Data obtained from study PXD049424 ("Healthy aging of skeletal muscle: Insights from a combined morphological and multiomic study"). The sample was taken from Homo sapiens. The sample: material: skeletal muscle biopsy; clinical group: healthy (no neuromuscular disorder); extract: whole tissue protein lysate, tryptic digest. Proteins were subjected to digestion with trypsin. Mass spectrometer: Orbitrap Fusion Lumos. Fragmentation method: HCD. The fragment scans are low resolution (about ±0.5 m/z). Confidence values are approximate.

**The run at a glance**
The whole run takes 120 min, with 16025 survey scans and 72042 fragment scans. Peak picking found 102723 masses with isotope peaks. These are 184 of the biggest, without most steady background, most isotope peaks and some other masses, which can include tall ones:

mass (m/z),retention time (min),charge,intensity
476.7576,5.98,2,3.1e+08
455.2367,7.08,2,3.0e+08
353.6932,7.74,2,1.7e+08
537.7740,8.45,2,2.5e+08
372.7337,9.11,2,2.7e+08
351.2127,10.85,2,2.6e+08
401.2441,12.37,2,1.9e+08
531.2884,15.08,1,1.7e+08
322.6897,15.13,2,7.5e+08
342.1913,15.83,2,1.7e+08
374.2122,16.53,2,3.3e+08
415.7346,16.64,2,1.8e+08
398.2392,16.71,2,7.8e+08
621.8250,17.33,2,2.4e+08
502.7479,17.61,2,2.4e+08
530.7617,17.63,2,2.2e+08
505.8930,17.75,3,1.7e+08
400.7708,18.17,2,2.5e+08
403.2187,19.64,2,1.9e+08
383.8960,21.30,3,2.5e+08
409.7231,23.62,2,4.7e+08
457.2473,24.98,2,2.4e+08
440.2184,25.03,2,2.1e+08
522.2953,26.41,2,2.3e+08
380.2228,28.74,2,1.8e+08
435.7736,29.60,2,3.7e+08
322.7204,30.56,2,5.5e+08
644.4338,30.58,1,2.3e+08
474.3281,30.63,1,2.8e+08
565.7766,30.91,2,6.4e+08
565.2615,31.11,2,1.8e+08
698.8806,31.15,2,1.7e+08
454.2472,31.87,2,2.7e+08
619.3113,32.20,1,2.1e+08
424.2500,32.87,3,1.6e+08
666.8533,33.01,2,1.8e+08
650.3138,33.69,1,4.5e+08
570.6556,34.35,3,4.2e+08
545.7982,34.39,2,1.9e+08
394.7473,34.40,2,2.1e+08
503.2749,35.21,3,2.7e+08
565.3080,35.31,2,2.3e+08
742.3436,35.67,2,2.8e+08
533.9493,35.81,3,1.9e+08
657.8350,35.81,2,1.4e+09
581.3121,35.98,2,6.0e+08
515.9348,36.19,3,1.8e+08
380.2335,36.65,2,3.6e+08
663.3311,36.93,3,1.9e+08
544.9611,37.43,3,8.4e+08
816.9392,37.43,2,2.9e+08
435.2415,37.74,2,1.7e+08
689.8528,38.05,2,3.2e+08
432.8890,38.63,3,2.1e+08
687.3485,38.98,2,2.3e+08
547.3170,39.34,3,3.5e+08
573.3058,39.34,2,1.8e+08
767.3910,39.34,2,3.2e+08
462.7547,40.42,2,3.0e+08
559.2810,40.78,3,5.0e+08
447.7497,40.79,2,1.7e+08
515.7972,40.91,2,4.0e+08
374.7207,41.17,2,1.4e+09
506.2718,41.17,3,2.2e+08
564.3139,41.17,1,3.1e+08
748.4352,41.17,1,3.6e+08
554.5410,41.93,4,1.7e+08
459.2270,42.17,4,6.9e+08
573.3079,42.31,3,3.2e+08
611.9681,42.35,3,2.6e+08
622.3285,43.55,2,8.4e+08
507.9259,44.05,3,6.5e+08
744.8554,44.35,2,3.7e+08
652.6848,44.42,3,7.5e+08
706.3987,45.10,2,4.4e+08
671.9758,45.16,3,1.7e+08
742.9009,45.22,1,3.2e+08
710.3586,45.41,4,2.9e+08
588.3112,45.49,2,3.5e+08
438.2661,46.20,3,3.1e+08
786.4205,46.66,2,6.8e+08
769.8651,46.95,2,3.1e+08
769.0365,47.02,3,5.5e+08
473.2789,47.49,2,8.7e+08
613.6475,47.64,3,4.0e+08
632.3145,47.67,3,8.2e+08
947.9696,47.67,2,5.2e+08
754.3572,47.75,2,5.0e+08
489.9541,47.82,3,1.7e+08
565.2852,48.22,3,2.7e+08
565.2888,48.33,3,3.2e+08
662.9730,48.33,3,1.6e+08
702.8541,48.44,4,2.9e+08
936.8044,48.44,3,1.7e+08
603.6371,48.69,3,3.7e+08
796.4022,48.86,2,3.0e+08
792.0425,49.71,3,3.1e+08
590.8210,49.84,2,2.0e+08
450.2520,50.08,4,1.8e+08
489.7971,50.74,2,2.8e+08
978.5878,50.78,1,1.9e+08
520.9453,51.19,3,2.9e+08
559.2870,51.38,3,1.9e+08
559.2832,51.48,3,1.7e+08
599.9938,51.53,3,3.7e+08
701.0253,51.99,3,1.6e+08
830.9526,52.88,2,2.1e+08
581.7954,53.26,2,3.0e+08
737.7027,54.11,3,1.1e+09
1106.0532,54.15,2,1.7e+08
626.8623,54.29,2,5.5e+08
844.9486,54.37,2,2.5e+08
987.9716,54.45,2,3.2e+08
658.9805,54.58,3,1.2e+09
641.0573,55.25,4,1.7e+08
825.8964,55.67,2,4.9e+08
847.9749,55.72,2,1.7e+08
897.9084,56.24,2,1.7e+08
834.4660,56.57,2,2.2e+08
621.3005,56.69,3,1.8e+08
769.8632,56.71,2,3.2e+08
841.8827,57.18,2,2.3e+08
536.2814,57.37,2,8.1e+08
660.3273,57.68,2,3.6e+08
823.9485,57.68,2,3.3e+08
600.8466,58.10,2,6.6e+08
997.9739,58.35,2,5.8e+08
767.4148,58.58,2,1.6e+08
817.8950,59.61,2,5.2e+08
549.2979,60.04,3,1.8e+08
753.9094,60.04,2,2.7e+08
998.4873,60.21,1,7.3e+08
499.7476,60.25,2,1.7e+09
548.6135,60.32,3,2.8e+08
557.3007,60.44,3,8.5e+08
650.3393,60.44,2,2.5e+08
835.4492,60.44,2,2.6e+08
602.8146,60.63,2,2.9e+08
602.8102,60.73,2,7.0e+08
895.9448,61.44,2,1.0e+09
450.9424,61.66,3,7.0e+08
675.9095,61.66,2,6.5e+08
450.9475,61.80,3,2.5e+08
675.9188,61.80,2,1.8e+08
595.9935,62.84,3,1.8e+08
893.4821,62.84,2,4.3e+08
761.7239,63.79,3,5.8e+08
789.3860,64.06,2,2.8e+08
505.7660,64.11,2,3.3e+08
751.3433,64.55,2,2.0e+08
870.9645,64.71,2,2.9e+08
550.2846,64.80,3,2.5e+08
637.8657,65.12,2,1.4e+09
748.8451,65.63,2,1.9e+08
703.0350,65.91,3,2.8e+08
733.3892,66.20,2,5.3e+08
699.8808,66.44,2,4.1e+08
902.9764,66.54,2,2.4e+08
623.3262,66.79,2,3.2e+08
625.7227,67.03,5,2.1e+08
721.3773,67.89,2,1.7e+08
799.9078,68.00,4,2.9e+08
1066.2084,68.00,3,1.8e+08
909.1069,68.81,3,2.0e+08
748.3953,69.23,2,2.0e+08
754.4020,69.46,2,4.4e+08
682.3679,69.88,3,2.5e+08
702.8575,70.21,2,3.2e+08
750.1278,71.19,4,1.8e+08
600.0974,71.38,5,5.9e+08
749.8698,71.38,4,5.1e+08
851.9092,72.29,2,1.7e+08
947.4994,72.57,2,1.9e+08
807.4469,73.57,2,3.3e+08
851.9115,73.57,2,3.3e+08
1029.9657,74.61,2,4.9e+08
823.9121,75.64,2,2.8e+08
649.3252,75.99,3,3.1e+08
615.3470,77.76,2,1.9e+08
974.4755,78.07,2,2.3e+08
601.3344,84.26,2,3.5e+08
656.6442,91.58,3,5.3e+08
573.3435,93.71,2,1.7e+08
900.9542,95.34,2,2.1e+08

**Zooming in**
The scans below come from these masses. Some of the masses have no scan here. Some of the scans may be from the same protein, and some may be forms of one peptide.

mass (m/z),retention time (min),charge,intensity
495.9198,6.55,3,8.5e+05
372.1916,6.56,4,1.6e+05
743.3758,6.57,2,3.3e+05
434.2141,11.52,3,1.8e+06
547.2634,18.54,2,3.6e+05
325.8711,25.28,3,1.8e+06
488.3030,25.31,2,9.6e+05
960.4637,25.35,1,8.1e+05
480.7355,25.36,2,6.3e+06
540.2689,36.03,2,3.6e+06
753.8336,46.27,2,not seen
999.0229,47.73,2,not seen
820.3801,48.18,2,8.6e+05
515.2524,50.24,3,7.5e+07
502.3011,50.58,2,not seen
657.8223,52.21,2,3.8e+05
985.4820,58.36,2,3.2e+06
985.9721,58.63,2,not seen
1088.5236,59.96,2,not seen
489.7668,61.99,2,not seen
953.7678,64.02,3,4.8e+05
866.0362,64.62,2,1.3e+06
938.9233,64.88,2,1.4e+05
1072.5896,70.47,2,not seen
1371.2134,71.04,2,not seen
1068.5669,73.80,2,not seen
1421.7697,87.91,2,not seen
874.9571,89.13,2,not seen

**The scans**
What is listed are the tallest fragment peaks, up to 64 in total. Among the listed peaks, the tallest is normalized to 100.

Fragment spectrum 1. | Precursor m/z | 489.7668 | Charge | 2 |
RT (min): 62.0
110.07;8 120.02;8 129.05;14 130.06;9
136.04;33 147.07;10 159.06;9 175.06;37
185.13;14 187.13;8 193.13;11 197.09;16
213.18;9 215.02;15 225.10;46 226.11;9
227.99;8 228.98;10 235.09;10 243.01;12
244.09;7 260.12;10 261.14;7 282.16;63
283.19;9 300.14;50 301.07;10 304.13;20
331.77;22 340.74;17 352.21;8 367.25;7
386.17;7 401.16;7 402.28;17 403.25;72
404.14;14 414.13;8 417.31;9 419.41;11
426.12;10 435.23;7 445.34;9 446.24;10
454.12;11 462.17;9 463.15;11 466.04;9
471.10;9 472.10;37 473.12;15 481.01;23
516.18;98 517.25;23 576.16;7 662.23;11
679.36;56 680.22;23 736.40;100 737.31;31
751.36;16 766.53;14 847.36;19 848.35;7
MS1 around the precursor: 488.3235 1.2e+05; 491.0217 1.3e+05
Peaks accounted for: 175.06 y1 +R, 304.13 y2 +E, 403.25 y3 +V, 516.18 y4 +I, 679.36 y5 +Y, 736.40 y6 +G, 419.41 y7(2+) +T, 243.01 b2 +[Formyl]-IT, 300.14 b3 +G, 463.15 b4 +Y, 576.16 b5 +I, 386.17 y3-17, 225.10 b2-18, 282.16 b3-18, 435.23 a4, 481.01 p-18(2+), 136.04 Imm-Y, 404.14 y3+i, 517.25 y4+i, 680.22 y5+i, 737.31 y6+i
Sequence: [Formyl]-ITGYIVER 0.80; or IT[Formyl]GYIVER 0.05
The doubt is over which residue is modified.
From: Titin (TTN, Q8WZ42)

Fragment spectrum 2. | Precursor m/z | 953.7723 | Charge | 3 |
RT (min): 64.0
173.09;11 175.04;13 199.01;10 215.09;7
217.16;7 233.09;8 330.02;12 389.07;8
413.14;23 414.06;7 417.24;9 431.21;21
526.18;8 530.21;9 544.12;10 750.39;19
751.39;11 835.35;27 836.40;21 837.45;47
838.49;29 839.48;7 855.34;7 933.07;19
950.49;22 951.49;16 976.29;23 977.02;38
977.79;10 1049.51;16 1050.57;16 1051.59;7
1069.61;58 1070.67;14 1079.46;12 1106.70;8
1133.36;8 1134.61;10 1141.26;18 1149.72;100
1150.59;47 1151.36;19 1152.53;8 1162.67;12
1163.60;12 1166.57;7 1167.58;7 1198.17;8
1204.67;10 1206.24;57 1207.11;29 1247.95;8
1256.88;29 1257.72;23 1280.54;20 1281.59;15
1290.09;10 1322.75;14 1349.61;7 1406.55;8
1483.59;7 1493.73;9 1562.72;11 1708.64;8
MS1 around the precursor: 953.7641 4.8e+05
Peaks accounted for: 175.04 y1 +R, 417.24 y3 +IE, 530.21 y4 +I, 750.39 y6 +GY, 837.45 y7 +S, 950.49 y8 +I, 1079.46 y9 +E, 1166.57 y10 +S, 1280.54 y12 +GG, 1708.64 y16, 855.34 y16(2+), 933.07 y17(2+) +R, 976.29 y18(2+) +S, 1069.61 y19(2+) +W, 1149.72 y20(2+) +C[Carbamidomethyl], 1206.24 y21(2+) +L, 1256.88 y22(2+) +T, 217.16 b2 +ES, 199.01 b2-18, 330.02 b3-18, 431.21 b4-18, 544.12 b5-18, 1133.36 b9-18, 1349.61 a11, 751.39 y6+i, 838.49 y7+i, 951.49 y8+i, 1281.59 y12+i
Sequence: ESMTLC[Carbamidomethyl]WSRPESDGGSEISGYIIER 0.99
From: Titin (TTN, Q8WZ42)

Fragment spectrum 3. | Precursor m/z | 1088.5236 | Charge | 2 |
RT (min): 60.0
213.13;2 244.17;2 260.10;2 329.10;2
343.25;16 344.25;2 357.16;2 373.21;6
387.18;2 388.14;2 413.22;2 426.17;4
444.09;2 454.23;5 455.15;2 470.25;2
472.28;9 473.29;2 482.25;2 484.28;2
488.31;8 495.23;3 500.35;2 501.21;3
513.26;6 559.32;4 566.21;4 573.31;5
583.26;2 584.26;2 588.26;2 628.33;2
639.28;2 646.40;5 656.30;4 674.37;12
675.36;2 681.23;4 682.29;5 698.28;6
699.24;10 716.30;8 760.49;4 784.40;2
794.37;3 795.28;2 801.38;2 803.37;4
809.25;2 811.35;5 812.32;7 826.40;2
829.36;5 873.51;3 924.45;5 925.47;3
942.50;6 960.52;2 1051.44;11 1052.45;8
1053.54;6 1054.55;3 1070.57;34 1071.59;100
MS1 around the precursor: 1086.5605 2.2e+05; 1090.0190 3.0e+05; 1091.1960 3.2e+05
Peaks accounted for: 343.25 y3 +PVK, 472.28 y4 +E, 573.31 y5 +T, 674.37 y6 +T, 803.37 y7 +E, 1051.44 y9 +PC[Trioxidation], 656.30 b6, 454.23 y4-18, 639.28 b6-17, 628.33 a6, 473.29 y4+i, 675.36 y6+i, 1052.45 y9+i
Sequence: VLAENEIGIGEPC[Trioxidation]ETTEPVK 0.85
From: Titin (TTN, Q8WZ42)

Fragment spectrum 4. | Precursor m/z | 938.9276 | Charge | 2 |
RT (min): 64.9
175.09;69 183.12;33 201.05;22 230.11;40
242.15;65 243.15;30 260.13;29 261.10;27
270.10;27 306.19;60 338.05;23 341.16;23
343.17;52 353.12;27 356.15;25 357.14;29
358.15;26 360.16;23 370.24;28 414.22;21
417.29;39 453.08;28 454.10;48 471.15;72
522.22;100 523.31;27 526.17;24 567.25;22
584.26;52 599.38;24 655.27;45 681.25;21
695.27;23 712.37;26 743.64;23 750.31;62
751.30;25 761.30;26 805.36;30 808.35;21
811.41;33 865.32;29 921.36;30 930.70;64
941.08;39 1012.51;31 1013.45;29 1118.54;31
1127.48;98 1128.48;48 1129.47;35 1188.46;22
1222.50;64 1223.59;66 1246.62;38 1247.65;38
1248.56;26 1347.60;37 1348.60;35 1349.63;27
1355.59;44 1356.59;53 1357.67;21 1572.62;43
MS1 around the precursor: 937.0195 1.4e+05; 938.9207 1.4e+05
Peaks accounted for: 175.09 y1 +R, 306.19 y2 +M, 522.22 y4 +SE, 750.31 y6 +ID, 865.32 y7 +D, 1012.51 y8 +F, 1222.50 y10 +PL, 805.36 y13(2+) +EEE, 526.17 b4, 655.27 b5 +E, 1127.48 b9, 1355.59 b11 +ID, 523.31 y4+i, 751.30 y6+i, 1128.48 b9+i
Sequence: E[Dehydrated]REEEPLFDIDSEMR 0.40; or EREE[Dehydrated]EPLFDIDSEMR 0.20; or ERE[Dehydrated]EEPLFDIDSEMR 0.20; or EREEE[Dehydrated]PLFDIDSEMR 0.10
The doubt is over which residue is modified.
From: Titin (TTN, Q8WZ42)

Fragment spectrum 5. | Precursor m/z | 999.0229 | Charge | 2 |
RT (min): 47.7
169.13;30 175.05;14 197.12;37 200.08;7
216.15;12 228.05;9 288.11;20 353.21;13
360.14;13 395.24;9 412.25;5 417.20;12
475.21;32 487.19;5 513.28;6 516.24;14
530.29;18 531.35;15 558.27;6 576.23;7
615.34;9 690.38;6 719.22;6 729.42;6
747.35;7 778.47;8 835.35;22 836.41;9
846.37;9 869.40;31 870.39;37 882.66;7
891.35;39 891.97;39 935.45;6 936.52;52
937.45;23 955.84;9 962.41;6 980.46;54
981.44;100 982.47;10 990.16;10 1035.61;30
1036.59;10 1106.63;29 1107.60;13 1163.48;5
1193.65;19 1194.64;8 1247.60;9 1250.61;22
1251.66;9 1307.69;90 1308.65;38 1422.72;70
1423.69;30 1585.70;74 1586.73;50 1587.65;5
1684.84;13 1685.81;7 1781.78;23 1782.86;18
Peaks accounted for: 175.05 y1 +R, 288.11 y2 +I, 417.20 y3 +E, 516.24 y4 +V, 615.34 y5 +V, 778.47 y6 +Y, 835.35 y7 +G, 936.52 y8 +T, 1035.61 y9 +V, 1106.63 y10 +A, 1193.65 y11 +S, 1250.61 y12 +G, 1307.69 y13 +G, 1422.72 y14 +D, 1585.70 y15 +Y, 1684.84 y16 +V, 1781.78 y17 +P, 955.84 y18(2+) +K, 216.15 b2 +SK, 412.25 b4 +PV, 690.38 b6 +YD, 747.35 b7 +G, 891.35 b9 +GS, 962.41 b10 +A, 882.66 y17-18(2+), 395.24 b4-17, 558.27 b5-17, 729.42 b7-18, 719.22 a7, 990.16 p-18(2+), 836.41 y7+i, 937.45 y8+i, 1036.59 y9+i, 1107.60 y10+i, 1194.64 y11+i, 1251.66 y12+i, 1308.65 y13+i, 1423.69 y14+i, 1586.73 y15+i, 1685.81 y16+i, 1782.86 y17+i
Sequence: SKPVYDGGSAVTGYVVEIR 0.99
From: Titin (TTN, Q8WZ42)

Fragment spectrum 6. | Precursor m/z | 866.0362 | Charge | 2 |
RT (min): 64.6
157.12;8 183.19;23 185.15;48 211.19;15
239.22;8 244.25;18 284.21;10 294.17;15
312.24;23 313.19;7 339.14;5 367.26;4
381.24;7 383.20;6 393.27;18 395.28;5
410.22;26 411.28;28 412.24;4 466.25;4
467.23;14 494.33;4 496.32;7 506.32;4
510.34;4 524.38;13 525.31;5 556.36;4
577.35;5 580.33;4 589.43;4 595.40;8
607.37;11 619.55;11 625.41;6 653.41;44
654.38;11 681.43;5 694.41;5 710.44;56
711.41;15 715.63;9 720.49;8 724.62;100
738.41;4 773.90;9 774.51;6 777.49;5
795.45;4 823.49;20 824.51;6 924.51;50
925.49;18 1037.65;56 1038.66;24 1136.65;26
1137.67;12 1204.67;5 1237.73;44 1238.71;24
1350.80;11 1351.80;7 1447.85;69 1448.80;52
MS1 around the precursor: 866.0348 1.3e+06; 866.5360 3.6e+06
Peaks accounted for: 244.25 y2 +PK, 556.36 y5 +PSK, 653.41 y6 +P, 710.44 y7 +G, 823.49 y8 +L, 924.51 y9 +T, 1037.65 y10 +I, 1136.65 y11 +V, 1237.73 y12 +T, 619.55 y12(2+), 1350.80 y13 +I, 1447.85 y14 +P, 724.62 y14(2+), 773.90 y15(2+) +V, 185.15 b2 +IA, 284.21 b3 +V, 381.24 b4 +P, 494.33 b5 +I, 595.40 b6 +T, 694.41 b7 +V, 510.34 y10-18(2+), 715.63 y14-18(2+), 577.35 b6-18, 157.12 a2, 466.25 a5, 654.38 y6+i, 711.41 y7+i, 824.51 y8+i, 925.49 y9+i, 1038.66 y10+i, 1137.67 y11+i, 1238.71 y12+i, 1351.80 y13+i, 1448.80 y14+i
Sequence: IAVPITVITLGPPSKPK 0.90
From: Titin (TTN, Q8WZ42)

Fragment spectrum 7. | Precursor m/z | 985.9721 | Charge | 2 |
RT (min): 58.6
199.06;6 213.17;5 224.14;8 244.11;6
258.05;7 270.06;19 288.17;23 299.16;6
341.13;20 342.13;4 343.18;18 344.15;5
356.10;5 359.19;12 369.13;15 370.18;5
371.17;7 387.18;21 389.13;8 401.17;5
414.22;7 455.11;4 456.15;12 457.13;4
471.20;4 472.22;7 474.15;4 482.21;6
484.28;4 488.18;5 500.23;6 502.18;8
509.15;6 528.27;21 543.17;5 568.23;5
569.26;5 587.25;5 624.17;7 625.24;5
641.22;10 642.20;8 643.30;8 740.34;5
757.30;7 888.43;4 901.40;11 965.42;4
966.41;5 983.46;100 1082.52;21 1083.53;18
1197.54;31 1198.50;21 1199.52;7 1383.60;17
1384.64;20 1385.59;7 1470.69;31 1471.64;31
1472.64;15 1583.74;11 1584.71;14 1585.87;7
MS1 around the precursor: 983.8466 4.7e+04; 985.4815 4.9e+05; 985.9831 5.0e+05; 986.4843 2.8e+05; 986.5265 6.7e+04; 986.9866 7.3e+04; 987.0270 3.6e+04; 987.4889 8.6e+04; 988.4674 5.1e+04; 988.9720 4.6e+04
Peaks accounted for: 343.18 y3 +PVK, 414.22 y4 +A, 471.20 y5 +G, 528.27 y6 +G, 643.30 y7 +D, 757.30 y8 +N, 983.46 y10 +PE, 1082.52 y11 +V, 1197.54 y12 +D, 1383.60 y13 +W, 1470.69 y14 +S, 1583.74 y15 +L, 288.17 b3 +ESA, 387.18 b4 +V, 500.23 b5 +L, 587.25 b6 +S, 888.43 b8 +WD, 740.34 y8-17, 965.42 y10-18, 966.41 y10-17, 199.06 b2-18, 270.06 b3-18, 369.13 b4-18, 482.21 b5-18, 569.26 b6-18, 359.19 a4, 472.22 a5, 1471.64 a14, 1083.53 y11+i, 1198.50 y12+i
Sequence: ESAVLSWDVPENDGGAPVK selected as M+1 0.35
From: Titin (TTN, Q8WZ42), if the peptide is right

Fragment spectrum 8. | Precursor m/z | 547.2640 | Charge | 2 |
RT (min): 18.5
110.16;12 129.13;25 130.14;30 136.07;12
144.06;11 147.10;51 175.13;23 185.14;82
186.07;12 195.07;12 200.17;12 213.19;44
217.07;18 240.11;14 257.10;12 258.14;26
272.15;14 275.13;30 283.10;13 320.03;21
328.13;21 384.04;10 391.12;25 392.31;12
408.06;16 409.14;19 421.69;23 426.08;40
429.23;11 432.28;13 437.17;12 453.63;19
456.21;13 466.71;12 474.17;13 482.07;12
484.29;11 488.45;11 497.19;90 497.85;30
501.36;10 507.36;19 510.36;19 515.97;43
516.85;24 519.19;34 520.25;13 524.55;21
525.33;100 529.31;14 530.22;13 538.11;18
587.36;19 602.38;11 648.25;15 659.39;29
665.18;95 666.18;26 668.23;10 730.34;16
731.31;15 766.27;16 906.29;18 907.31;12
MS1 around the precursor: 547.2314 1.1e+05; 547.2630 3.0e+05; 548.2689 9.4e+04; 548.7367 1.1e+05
Peaks accounted for: 147.10 y1 +K, 275.13 y2 +Q, 426.08 y3 +C[Trioxidation], 497.19 y4 +A, 665.18 y6 +PA, 766.27 y7 +T, 497.85 y9(2+) +LD, 213.19 b2 +VL, 328.13 b3 +D, 429.23 b4 +T, 668.23 b7 +PAA, 257.10 y2-18, 258.14 y2-17, 409.14 y3-17, 648.25 y6-17, 195.07 b2-18, 185.14 a2, 666.18 y6+i
Sequence: VLDTPAAC[Trioxidation]QK 0.90
From: Titin (TTN, Q8WZ42)

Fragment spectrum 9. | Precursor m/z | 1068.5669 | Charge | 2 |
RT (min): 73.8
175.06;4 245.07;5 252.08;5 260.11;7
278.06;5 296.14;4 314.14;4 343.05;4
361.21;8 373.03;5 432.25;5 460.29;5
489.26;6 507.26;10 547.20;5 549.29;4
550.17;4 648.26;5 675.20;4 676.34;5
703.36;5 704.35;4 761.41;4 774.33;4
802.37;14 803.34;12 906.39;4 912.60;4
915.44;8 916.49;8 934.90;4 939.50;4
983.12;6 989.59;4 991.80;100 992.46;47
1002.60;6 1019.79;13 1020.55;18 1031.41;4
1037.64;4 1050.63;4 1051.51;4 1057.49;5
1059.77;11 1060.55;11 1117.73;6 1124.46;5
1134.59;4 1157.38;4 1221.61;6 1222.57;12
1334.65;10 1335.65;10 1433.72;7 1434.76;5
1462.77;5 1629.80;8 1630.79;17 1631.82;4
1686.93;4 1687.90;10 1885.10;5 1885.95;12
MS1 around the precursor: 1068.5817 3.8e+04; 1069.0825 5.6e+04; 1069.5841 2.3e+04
Peaks accounted for: 260.11 y2 +LK, 361.21 y3 +T, 460.29 y4 +V, 547.20 y5 +S, 676.34 y6 +E, 906.39 y8 +TE, 1134.59 y10 +DI, 1221.61 y11 +S, 1334.65 y12 +I, 1433.72 y13 +V, 1629.80 y15 +PV, 1686.93 y16 +G, 1885.10 y18 +PT, 991.80 y19(2+) +P, 252.08 b3 +PGP, 507.26 b6 +PTG, 703.36 b8 +PV, 802.37 b9 +V, 915.44 b10 +I, 1002.60 b11 +S, 432.25 b5-18, 489.26 b6-18, 774.33 a9, 1059.77 p-18(2+), 1060.55 p-17(2+), 1335.65 y12+i, 1434.76 y13+i
Sequence: PGPPTGPVVISDITEESVTLK 0.90
From: Titin (TTN, Q8WZ42)

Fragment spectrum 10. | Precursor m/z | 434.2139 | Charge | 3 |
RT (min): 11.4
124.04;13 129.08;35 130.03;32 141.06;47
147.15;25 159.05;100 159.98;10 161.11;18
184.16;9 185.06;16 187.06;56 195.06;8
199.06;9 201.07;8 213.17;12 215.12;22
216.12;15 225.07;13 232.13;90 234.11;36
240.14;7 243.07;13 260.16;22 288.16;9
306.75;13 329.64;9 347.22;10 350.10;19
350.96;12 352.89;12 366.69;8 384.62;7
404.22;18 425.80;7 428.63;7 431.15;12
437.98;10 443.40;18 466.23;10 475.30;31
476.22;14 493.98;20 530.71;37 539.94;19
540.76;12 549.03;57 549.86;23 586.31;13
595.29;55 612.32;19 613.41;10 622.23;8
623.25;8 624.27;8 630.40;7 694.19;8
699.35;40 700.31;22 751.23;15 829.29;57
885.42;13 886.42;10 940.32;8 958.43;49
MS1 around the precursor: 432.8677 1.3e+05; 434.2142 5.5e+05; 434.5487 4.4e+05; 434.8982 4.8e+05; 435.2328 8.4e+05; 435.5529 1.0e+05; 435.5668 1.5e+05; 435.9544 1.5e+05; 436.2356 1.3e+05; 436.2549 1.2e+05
Peaks accounted for: 147.15 y1 +K, 234.11 y2 +S, 347.22 y3 +I, 404.22 y4 +G, 475.30 y5 +A, 612.32 y6 +H, 306.75 y6(2+), 699.35 y7 +S, 350.10 y7(2+), 885.42 y8 +W, 443.40 y8(2+), 493.98 y9(2+) +T, 622.23 y11(2+) +EQ, 187.06 b2 +GE, 129.08 y1-18, 159.05 Imm-W, 700.31 y7+i
Sequence: GEQTWSHAGISK 0.99
From: Titin (TTN, Q8WZ42)

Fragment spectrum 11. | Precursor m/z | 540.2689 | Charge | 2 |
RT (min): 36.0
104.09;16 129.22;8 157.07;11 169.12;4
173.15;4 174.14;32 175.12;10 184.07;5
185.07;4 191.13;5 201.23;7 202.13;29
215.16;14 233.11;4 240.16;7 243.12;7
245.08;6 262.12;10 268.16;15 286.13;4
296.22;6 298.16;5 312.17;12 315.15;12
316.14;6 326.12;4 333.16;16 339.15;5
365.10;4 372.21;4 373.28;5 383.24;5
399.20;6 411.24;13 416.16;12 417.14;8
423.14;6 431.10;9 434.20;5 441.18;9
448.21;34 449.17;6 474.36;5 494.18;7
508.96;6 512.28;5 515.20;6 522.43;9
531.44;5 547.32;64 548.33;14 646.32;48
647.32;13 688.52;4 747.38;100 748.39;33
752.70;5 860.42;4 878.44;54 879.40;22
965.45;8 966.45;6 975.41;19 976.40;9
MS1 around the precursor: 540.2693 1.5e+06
Peaks accounted for: 175.12 y1 +R, 262.12 y2 +S, 448.21 y3 +W, 547.32 y4 +V, 646.32 y5 +V, 747.38 y6 +T, 878.44 y7 +M, 965.45 y8 +S, 202.13 b2 +NS, 333.16 b3 +M, 434.20 b4 +T, 157.07 y1-18, 245.08 y2-17, 860.42 y7-18, 184.07 b2-18, 315.15 b3-18, 416.16 b4-18, 515.20 b5-18, 174.14 a2, 531.44 p-18(2+), 104.09 Imm-M, 449.17 y3+i, 548.33 y4+i, 647.32 y5+i, 748.39 y6+i, 879.40 y7+i, 966.45 y8+i
Sequence: NSMTVVWSR 0.99
From: Titin (TTN, Q8WZ42)

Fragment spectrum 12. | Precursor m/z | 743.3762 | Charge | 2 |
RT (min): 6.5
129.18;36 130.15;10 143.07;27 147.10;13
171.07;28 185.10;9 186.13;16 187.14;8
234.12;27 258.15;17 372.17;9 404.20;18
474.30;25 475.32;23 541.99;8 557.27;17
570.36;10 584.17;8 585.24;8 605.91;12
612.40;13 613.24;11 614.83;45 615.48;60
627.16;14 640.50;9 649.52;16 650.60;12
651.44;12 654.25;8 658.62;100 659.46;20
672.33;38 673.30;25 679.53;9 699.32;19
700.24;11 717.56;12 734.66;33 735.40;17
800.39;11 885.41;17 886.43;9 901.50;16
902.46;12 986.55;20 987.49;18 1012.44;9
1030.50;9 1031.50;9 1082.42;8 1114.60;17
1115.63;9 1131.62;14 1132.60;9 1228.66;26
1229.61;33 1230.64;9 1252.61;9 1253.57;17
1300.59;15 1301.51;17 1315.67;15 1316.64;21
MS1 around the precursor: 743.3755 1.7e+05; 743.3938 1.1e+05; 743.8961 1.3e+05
Relative to scan 10, this peptide measures about 185.12 Da heavier. The peaks in common include scan 10's y1, y2, y4, y5, y6, y7 and y8. Shifted by that mass: scan 10's b2 to 372.17 (b4 here).
Peaks accounted for: 147.10 y1 +K, 234.12 y2 +S, 404.20 y4 +GI, 475.32 y5 +A, 612.40 y6 +H, 699.32 y7 +S, 885.41 y8 +W, 986.55 y9 +T, 1114.60 y10 +Q, 1300.59 y12 +GE, 186.13 b2 +GK, 372.17 b4 +GE, 1082.42 b10, 541.99 b10(2+), 1252.61 b12 +GI, 129.18 y1-18, 584.17 b6-17, 734.66 p-18(2+), 700.24 y7+i, 886.43 y8+i, 1115.63 y10+i
Sequence: GKGEQTWSHAGISK 0.99
From: Titin (TTN, Q8WZ42)

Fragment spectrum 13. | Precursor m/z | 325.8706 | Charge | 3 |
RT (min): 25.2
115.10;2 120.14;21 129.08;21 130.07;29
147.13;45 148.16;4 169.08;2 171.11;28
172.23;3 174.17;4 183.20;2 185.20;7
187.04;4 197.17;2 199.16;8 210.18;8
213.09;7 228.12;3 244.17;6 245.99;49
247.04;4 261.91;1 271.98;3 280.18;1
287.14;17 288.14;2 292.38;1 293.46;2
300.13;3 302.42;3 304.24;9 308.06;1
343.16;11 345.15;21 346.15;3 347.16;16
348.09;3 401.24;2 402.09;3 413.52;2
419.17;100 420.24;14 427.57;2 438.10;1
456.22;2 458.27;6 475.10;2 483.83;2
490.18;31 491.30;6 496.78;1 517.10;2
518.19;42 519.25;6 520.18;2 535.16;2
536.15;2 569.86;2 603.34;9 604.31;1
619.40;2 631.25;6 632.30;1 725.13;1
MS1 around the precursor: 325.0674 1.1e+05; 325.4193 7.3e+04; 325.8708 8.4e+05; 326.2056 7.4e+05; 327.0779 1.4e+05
Peaks accounted for: 147.13 y1 +K, 245.99 y2 +V, 345.15 y3 +V, 458.27 y4 +I, 304.24 b2 +FR, 419.17 b3 +D, 210.18 b3(2+), 518.19 b4 +V, 631.25 b5 +I, 129.08 y1-18, 130.07 y1-17, 228.12 y2-18, 287.14 b2-17, 402.09 b3-17, 603.34 a5, 420.24 b3+i, 519.25 b4+i, 632.30 b5+i
Sequence: FRDVIVVK 0.99
From: Titin (TTN, Q8WZ42)

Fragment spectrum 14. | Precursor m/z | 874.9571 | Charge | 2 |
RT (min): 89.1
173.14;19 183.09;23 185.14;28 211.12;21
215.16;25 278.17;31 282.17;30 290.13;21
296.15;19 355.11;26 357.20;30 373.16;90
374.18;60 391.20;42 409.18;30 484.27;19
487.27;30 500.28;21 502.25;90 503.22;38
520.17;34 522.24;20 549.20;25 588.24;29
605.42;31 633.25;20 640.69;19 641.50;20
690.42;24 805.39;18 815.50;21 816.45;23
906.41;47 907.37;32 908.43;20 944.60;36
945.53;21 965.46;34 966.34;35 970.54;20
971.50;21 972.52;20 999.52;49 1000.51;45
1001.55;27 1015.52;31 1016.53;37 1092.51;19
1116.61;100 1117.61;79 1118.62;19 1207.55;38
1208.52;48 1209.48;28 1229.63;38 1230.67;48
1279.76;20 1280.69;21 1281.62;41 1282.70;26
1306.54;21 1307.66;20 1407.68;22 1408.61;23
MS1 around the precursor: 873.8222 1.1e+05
Peaks accounted for: 487.27 y4, 588.24 y5 +T, 815.50 y7 +NL, 944.60 y8 +E, 1015.52 y9 +A, 1116.61 y10 +T, 1229.63 y11 +I, 290.13 b2 +[Formyl]-FN, 391.20 b3 +T, 520.17 b4 +E, 633.25 b5 +I, 805.39 b7 +TA, 357.20 y3-17, 373.16 b3-18, 502.25 b4-18, 503.22 b4-18+i, 945.53 y8+i, 1117.61 y10+i
Sequence: [Formyl]-FNTEITAENLTINLK 0.90
From: Titin (TTN, Q8WZ42)

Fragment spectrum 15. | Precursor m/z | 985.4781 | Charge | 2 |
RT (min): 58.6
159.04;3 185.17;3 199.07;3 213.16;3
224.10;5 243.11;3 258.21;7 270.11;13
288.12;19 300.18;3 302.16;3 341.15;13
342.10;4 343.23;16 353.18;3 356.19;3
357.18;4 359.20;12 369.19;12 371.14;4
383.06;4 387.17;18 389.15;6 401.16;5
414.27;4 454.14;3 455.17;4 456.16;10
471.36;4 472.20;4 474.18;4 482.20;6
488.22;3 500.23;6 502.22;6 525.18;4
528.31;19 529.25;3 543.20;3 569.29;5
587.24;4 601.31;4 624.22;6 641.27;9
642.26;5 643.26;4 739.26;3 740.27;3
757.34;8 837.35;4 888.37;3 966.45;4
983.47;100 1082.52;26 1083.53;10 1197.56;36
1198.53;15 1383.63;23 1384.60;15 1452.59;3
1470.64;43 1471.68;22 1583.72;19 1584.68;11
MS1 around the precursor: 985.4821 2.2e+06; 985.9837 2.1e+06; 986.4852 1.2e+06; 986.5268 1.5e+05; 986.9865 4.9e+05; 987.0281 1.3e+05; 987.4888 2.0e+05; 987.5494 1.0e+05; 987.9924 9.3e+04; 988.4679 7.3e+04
Peaks accounted for: 343.23 y3 +PVK, 414.27 y4 +A, 471.36 y5 +G, 528.31 y6 +G, 757.34 y8 +ND, 983.47 y10 +PE, 1082.52 y11 +V, 1197.56 y12 +D, 1383.63 y13 +W, 1470.64 y14 +S, 1583.72 y15 +L, 288.12 b3 +ESA, 387.17 b4 +V, 500.23 b5 +L, 587.24 b6 +S, 888.37 b8 +WD, 739.26 y8-18, 740.27 y8-17, 966.45 y10-17, 1452.59 y14-18, 199.07 b2-18, 270.11 b3-18, 369.19 b4-18, 482.20 b5-18, 569.29 b6-18, 359.20 a4, 472.20 a5, 159.04 Imm-W, 529.25 y6+i, 1083.53 y11+i, 1198.53 y12+i, 1384.60 y13+i, 1471.68 y14+i, 1584.68 y15+i
Sequence: ESAVLSWDVPENDGGAPVK 0.99
From: Titin (TTN, Q8WZ42)

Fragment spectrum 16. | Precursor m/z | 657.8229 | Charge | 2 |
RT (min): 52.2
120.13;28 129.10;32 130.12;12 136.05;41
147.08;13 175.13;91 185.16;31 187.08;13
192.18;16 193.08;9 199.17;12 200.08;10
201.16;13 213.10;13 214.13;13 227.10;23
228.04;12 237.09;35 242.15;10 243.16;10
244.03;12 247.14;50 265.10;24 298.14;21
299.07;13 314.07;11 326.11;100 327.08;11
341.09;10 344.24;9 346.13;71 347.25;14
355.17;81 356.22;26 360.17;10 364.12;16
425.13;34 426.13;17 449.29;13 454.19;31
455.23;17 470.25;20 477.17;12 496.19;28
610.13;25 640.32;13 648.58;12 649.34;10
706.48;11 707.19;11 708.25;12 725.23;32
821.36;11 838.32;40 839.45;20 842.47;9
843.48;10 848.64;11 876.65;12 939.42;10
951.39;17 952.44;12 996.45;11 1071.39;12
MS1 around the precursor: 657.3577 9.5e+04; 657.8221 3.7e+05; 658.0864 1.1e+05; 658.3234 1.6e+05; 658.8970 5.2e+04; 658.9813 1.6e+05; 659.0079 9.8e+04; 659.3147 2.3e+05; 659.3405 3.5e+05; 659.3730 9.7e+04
Peaks accounted for: 175.13 y1 +R, 326.11 y2 +C[Trioxidation], 425.13 y3 +V, 496.19 y4 +A, 610.13 y5 +N, 725.23 y6 +D, 838.32 y7 +L, 951.39 y8 +I, 265.10 b2 +YT, 364.12 b3 +V, 477.17 b4 +I, 707.19 y6-18, 708.25 y6-17, 247.14 b2-18, 346.13 b3-18, 237.09 a2, 449.29 a4, 839.45 y7+i, 952.44 y8+i
Sequence: YTVILDNAVC[Trioxidation]R 0.90
From: Titin (TTN, Q8WZ42)

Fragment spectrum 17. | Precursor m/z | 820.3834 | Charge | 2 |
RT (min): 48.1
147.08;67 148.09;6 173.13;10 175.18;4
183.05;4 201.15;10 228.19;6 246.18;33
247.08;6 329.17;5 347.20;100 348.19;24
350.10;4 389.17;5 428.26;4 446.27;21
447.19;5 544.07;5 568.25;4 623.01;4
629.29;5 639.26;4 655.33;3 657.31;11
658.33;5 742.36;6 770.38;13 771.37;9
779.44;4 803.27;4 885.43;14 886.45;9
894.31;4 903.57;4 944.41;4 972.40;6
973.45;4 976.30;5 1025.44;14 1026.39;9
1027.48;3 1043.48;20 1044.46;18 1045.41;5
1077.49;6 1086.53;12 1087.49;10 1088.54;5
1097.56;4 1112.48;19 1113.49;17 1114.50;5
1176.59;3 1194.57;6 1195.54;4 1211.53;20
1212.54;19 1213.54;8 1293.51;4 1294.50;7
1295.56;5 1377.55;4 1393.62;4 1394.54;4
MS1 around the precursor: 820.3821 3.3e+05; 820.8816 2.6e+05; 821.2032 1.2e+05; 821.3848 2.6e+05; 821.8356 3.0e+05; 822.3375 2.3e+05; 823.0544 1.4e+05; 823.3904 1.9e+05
Peaks accounted for: 147.08 y1 +K, 246.18 y2 +V, 347.20 y3 +T, 446.27 y4 +V, 657.31 b6, 770.38 b7 +I, 885.43 b8 +D, 972.40 b9 +S, 1043.48 b10 +A, 1194.57 b11 +C[Trioxidation], 1293.51 b12 +V, 1394.54 b13 +T, 228.19 y2-18, 329.17 y3-18, 428.26 y4-18, 639.26 b6-18, 1025.44 b10-18, 1176.59 b11-18, 1377.55 b13-17, 629.29 a6, 742.36 a7, 944.41 a9, 447.19 y4+i, 658.33 b6+i, 886.45 b8+i, 973.45 b9+i, 1026.39 b10-18+i, 1195.54 b11+i
Sequence: FGISDHIDSAC[Trioxidation]VTVK 0.90
From: Titin (TTN, Q8WZ42)

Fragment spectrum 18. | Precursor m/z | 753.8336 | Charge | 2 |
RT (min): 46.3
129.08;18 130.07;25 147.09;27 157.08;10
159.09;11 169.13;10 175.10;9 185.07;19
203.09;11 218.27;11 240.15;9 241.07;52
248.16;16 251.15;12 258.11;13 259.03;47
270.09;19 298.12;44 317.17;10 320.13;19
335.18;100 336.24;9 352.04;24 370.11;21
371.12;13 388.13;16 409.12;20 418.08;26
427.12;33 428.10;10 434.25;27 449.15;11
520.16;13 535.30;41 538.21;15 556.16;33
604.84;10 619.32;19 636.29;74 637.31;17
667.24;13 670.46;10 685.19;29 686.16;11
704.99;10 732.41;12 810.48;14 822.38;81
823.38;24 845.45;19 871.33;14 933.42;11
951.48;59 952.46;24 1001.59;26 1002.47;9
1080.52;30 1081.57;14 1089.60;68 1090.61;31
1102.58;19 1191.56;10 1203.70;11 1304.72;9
Peaks accounted for: 147.09 y1 +K, 248.16 y2 +T, 335.18 y3 +S, 434.25 y4 +V, 535.30 y5 +T, 636.29 y6 +T, 822.38 y7 +W, 951.48 y8 +E, 1080.52 y9 +E, 169.13 b2 +[Gln->pyro-Glu]-QG, 298.12 b3 +E, 427.12 b4 +E, 556.16 b5 +E, 685.19 b6 +E, 871.33 b7 +W, 129.08 y1-18, 130.07 y1-17, 317.17 y3-18, 619.32 y6-17, 933.42 y8-18, 1191.56 y10-18, 409.12 b4-18, 538.21 b5-18, 667.24 b6-18, 270.09 a3, 159.09 Imm-W, 428.10 b4+i, 637.31 y6+i, 686.16 b6+i, 823.38 y7+i, 952.46 y8+i, 1081.57 y9+i
Sequence: [Gln->pyro-Glu]-QGEEEEWTTVSTK 0.99
From: Titin (TTN, Q8WZ42)

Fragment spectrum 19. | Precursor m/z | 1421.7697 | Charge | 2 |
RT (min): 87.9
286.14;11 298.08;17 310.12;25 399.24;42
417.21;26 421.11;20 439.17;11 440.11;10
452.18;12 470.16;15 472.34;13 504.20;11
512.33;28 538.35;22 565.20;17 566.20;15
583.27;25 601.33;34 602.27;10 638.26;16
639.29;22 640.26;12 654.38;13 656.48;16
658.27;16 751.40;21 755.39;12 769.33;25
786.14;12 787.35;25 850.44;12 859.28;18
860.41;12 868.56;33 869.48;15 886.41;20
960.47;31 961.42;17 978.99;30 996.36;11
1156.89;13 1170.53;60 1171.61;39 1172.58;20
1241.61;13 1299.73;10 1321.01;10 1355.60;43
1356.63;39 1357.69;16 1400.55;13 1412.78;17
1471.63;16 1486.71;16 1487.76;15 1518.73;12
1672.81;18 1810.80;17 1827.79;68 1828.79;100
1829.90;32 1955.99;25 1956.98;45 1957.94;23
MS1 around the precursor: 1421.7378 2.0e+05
Peaks accounted for: 310.12 y2 +YK, 439.17 y3 +E, 538.35 y4 +V, 639.29 y5 +T, 859.28 y7 +GY, 960.47 y8 +T, 1170.53 y10 +PI, 1241.61 y11 +A, 1355.60 y13 +GG, 1827.79 y17, 1955.99 y18 +K, 978.99 y18(2+), 1156.89 y21(2+) +AWV, 417.21 b4, 601.33 b6 +IA, 787.35 b7 +W, 886.41 b8 +V, 1486.71 b13, 421.11 y3-18, 1810.80 y17-17, 298.08 b3-18, 399.24 b4-18, 512.33 b5-18, 583.27 b6-18, 769.33 b7-18, 868.56 b8-18, 602.27 b6+i, 640.26 y5+i, 860.41 y7+i, 869.48 b8-18+i, 961.42 y8+i, 1171.61 y10+i, 1356.63 y13+i, 1487.76 b13+i
Sequence: TTITIAWVKPLFDGGAPITGYTVEYK selected as M+1 0.90
From: Titin (TTN, Q8WZ42)

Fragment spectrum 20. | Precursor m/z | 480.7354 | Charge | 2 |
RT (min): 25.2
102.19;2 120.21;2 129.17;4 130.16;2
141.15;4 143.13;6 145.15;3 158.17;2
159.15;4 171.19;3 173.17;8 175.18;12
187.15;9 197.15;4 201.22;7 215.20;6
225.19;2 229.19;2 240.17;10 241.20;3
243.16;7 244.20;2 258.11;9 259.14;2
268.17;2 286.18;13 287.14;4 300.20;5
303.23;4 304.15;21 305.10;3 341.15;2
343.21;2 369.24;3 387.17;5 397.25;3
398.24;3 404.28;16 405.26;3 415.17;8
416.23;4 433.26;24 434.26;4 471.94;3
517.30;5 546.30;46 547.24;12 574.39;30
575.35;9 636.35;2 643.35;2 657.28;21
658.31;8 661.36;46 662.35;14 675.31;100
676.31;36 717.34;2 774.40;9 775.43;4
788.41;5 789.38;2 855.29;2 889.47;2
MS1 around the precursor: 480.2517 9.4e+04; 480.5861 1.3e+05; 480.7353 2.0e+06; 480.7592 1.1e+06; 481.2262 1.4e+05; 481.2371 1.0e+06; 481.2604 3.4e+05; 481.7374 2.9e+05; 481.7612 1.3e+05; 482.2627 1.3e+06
Peaks accounted for: 175.18 y1 +R, 304.15 y2 +E, 433.26 y3 +E, 546.30 y4 +I, 675.31 y5 +E, 788.41 y6 +I, 173.17 b2 +DG, 286.18 b3 +I, 415.17 b4 +E, 657.28 b6 +IE, 158.17 y1-17, 268.17 b3-18, 397.25 b4-18, 145.15 a2, 258.11 a3, 387.17 a4, 434.26 y3+i, 547.24 y4+i, 676.31 y5+i, 789.38 y6+i
Sequence: DGIEIEER 0.99
From: Titin (TTN, Q8WZ42)

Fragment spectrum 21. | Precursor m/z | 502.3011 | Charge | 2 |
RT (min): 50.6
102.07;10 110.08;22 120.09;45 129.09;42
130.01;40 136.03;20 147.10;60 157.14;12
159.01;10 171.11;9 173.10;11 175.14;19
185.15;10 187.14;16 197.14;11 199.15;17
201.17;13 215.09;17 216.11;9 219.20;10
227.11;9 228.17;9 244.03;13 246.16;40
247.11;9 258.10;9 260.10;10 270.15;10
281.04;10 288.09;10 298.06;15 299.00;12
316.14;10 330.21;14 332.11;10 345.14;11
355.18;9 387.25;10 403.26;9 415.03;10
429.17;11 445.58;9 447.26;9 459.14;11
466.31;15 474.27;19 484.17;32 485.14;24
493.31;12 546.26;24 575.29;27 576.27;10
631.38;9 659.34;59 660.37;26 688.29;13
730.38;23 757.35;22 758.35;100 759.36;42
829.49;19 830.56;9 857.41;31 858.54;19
Against scan 13, this peptide measures about 28.00 Da heavier. Recurring here: scan 13's y1, y2 and y3. Shifted by that mass: scan 13's b2 to 332.11, b3 to 447.26, b4 to 546.26, b5 to 659.34.
Peaks accounted for: 147.10 y1 +K, 246.16 y2 +V, 345.14 y3 +V, 332.11 b2 +[Formyl]-FR, 447.26 b3 +D, 546.26 b4 +V, 659.34 b5 +I, 758.35 b6 +V, 857.41 b7 +V, 129.09 y1-18, 228.17 y2-18, 429.17 b3-18, 493.31 p-18(2+), 120.09 Imm-F, 660.37 b5+i, 759.36 b6+i, 858.54 b7+i
Sequence: [Formyl]-FRDVIVVK 0.60
From: Titin (TTN, Q8WZ42), if the peptide is right

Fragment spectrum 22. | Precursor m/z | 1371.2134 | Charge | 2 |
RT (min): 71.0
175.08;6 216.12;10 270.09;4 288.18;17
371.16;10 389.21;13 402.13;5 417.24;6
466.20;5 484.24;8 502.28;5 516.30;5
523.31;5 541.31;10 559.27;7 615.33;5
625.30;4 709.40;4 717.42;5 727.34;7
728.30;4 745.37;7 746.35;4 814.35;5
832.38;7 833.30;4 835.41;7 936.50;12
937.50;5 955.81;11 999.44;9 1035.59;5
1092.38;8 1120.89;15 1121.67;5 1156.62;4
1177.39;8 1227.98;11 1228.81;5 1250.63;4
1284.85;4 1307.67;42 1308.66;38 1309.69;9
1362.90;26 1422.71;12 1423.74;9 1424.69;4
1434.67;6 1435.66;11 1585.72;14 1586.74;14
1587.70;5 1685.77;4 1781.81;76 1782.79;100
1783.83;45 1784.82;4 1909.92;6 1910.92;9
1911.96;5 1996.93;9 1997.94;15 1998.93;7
Relative to scan 5, the neutral mass is about 744.38 Da heavier. The peaks in common include that scan's y8, y9, y12, y13, y14, y15, y17 and y18(2+). Moved by the same mass: that scan's b4 to 1156.62 (b11 here), b6 to 1434.67 (b13 here).
Peaks accounted for: 417.24 y3 +EIR, 516.30 y4 +V, 615.33 y5 +V, 835.41 y7 +GY, 936.50 y8 +T, 1035.59 y9 +V, 1250.63 y12 +GSA, 1307.67 y13 +G, 1422.71 y14 +D, 1585.72 y15 +Y, 1781.81 y17 +PV, 1909.92 y18 +K, 955.81 y18(2+), 1996.93 y19 +S, 999.44 y19(2+), 1120.89 y21(2+) +GW, 1177.39 y22(2+) +L, 389.21 b4, 502.28 b5 +L, 559.27 b6 +G, 745.37 b7 +W, 832.38 b8 +S, 1156.62 b11 +KPV, 1434.67 b13 +YD, 270.09 b3-18, 371.16 b4-18, 484.24 b5-18, 541.31 b6-18, 727.34 b7-18, 814.35 b8-18, 717.42 a7, 288.18 b3 or y2, 1227.98 y23(2+) or b24(2+), 746.35 b7+i, 833.30 b8+i, 937.50 y8+i, 1308.66 y13+i, 1423.74 y14+i, 1586.74 y15+i, 1782.79 y17+i, 1910.92 y18+i
Sequence: SSITLGWSKPVYDGGSAVTGYVVEIR 0.99
From: Titin (TTN, Q8WZ42)

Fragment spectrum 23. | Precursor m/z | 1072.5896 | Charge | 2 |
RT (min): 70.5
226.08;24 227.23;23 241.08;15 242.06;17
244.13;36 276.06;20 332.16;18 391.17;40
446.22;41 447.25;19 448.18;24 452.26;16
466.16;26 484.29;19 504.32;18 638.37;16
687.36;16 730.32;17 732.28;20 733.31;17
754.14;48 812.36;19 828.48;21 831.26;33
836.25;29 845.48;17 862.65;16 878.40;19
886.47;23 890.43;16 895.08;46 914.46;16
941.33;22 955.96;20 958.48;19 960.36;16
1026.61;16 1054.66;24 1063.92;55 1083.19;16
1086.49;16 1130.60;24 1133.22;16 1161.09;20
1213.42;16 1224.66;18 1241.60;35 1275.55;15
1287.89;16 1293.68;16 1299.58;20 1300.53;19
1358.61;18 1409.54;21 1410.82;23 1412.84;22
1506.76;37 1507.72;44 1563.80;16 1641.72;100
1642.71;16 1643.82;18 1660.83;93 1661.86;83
Peaks accounted for: 276.06 y2 +EK, 448.18 y4 +TA, 732.28 y7 +NGL, 845.48 y8 +I, 1241.60 y12, 1506.76 y15 +PPA, 754.14 y15(2+), 1563.80 y16 +G, 1660.83 y17 +P, 831.26 y17(2+), 895.08 y18(2+) +K, 241.08 b2 +[Formyl]-VL, 484.29 b4 +DK, 638.37 b6 +PG, 960.36 b10, 1299.58 b13 +PLE, 1412.84 b14 +I, 828.48 y8-17, 1643.82 y17-17, 466.16 b4-18, 886.47 b9-17, 1063.92 p-18(2+), 1300.53 b13+i, 1661.86 y17+i
Sequence: [Formyl]-VLDKPGPPAGPLEINGLTAEK 0.80
From: Titin (TTN, Q8WZ42), if the peptide is right

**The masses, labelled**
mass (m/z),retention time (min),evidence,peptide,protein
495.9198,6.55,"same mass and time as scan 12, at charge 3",GKGEQTWSHAGISK,TTN
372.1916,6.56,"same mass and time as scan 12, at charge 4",GKGEQTWSHAGISK,TTN
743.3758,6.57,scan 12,GKGEQTWSHAGISK,TTN
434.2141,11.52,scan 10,GEQTWSHAGISK,TTN
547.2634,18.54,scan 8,VLDTPAAC[Trioxidation]QK,TTN
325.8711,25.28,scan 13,FRDVIVVK,TTN
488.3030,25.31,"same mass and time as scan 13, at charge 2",FRDVIVVK,TTN
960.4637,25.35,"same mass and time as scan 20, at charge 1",DGIEIEER,TTN
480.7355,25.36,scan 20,DGIEIEER,TTN
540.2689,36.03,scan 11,NSMTVVWSR,TTN
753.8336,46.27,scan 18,[Gln->pyro-Glu]-QGEEEEWTTVSTK,TTN
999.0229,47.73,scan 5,SKPVYDGGSAVTGYVVEIR,TTN
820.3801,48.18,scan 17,FGISDHIDSAC[Trioxidation]VTVK,TTN
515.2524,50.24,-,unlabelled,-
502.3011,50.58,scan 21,[Formyl]-FRDVIVVK (uncertain),"TTN, if the peptide is right"
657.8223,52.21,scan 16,YTVILDNAVC[Trioxidation]R,TTN
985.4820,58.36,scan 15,ESAVLSWDVPENDGGAPVK,TTN
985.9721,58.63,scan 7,ESAVLSWDVPENDGGAPVK selected as M+1 (only a guess),"TTN, if the peptide is right"
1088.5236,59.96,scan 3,VLAENEIGIGEPC[Trioxidation]ETTEPVK,TTN
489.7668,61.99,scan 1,[Formyl]-ITGYIVER (site uncertain),TTN
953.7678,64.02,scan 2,ESMTLC[Carbamidomethyl]WSRPESDGGSEISGYIIER,TTN
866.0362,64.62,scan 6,IAVPITVITLGPPSKPK,TTN
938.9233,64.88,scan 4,E[Dehydrated]REEEPLFDIDSEMR (site uncertain),TTN
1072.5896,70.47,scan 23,[Formyl]-VLDKPGPPAGPLEINGLTAEK (uncertain),"TTN, if the peptide is right"
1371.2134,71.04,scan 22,SSITLGWSKPVYDGGSAVTGYVVEIR,TTN
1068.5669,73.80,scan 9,PGPPTGPVVISDITEESVTLK,TTN
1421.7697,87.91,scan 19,TTITIAWVKPLFDGGAPITGYTVEYK selected as M+1,TTN
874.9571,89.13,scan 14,[Formyl]-FNTEITAENLTINLK,TTN

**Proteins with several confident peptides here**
- Scans 1, 2, 3, 4, 5, 6, 8, 9, 10, 11, 12, 13, 14, 15, 16, 17, 18, 19, 20 and 22: 20 peptides of Titin (TTN, Q8WZ42). These scans cover residues 26643-26650, 26722-26729, 26753-26760, 26924-26948, 27025-27050, 27106-27120, 27219-27237, 27450-27464, 27497-27517, 27577-27591, 28007-28015, 28108-28146, 28289-28298, 28366-28385, 28430-28443 and 28561-28588 of its 34350 residues. Scans 7, 21 and 23 may belong here too.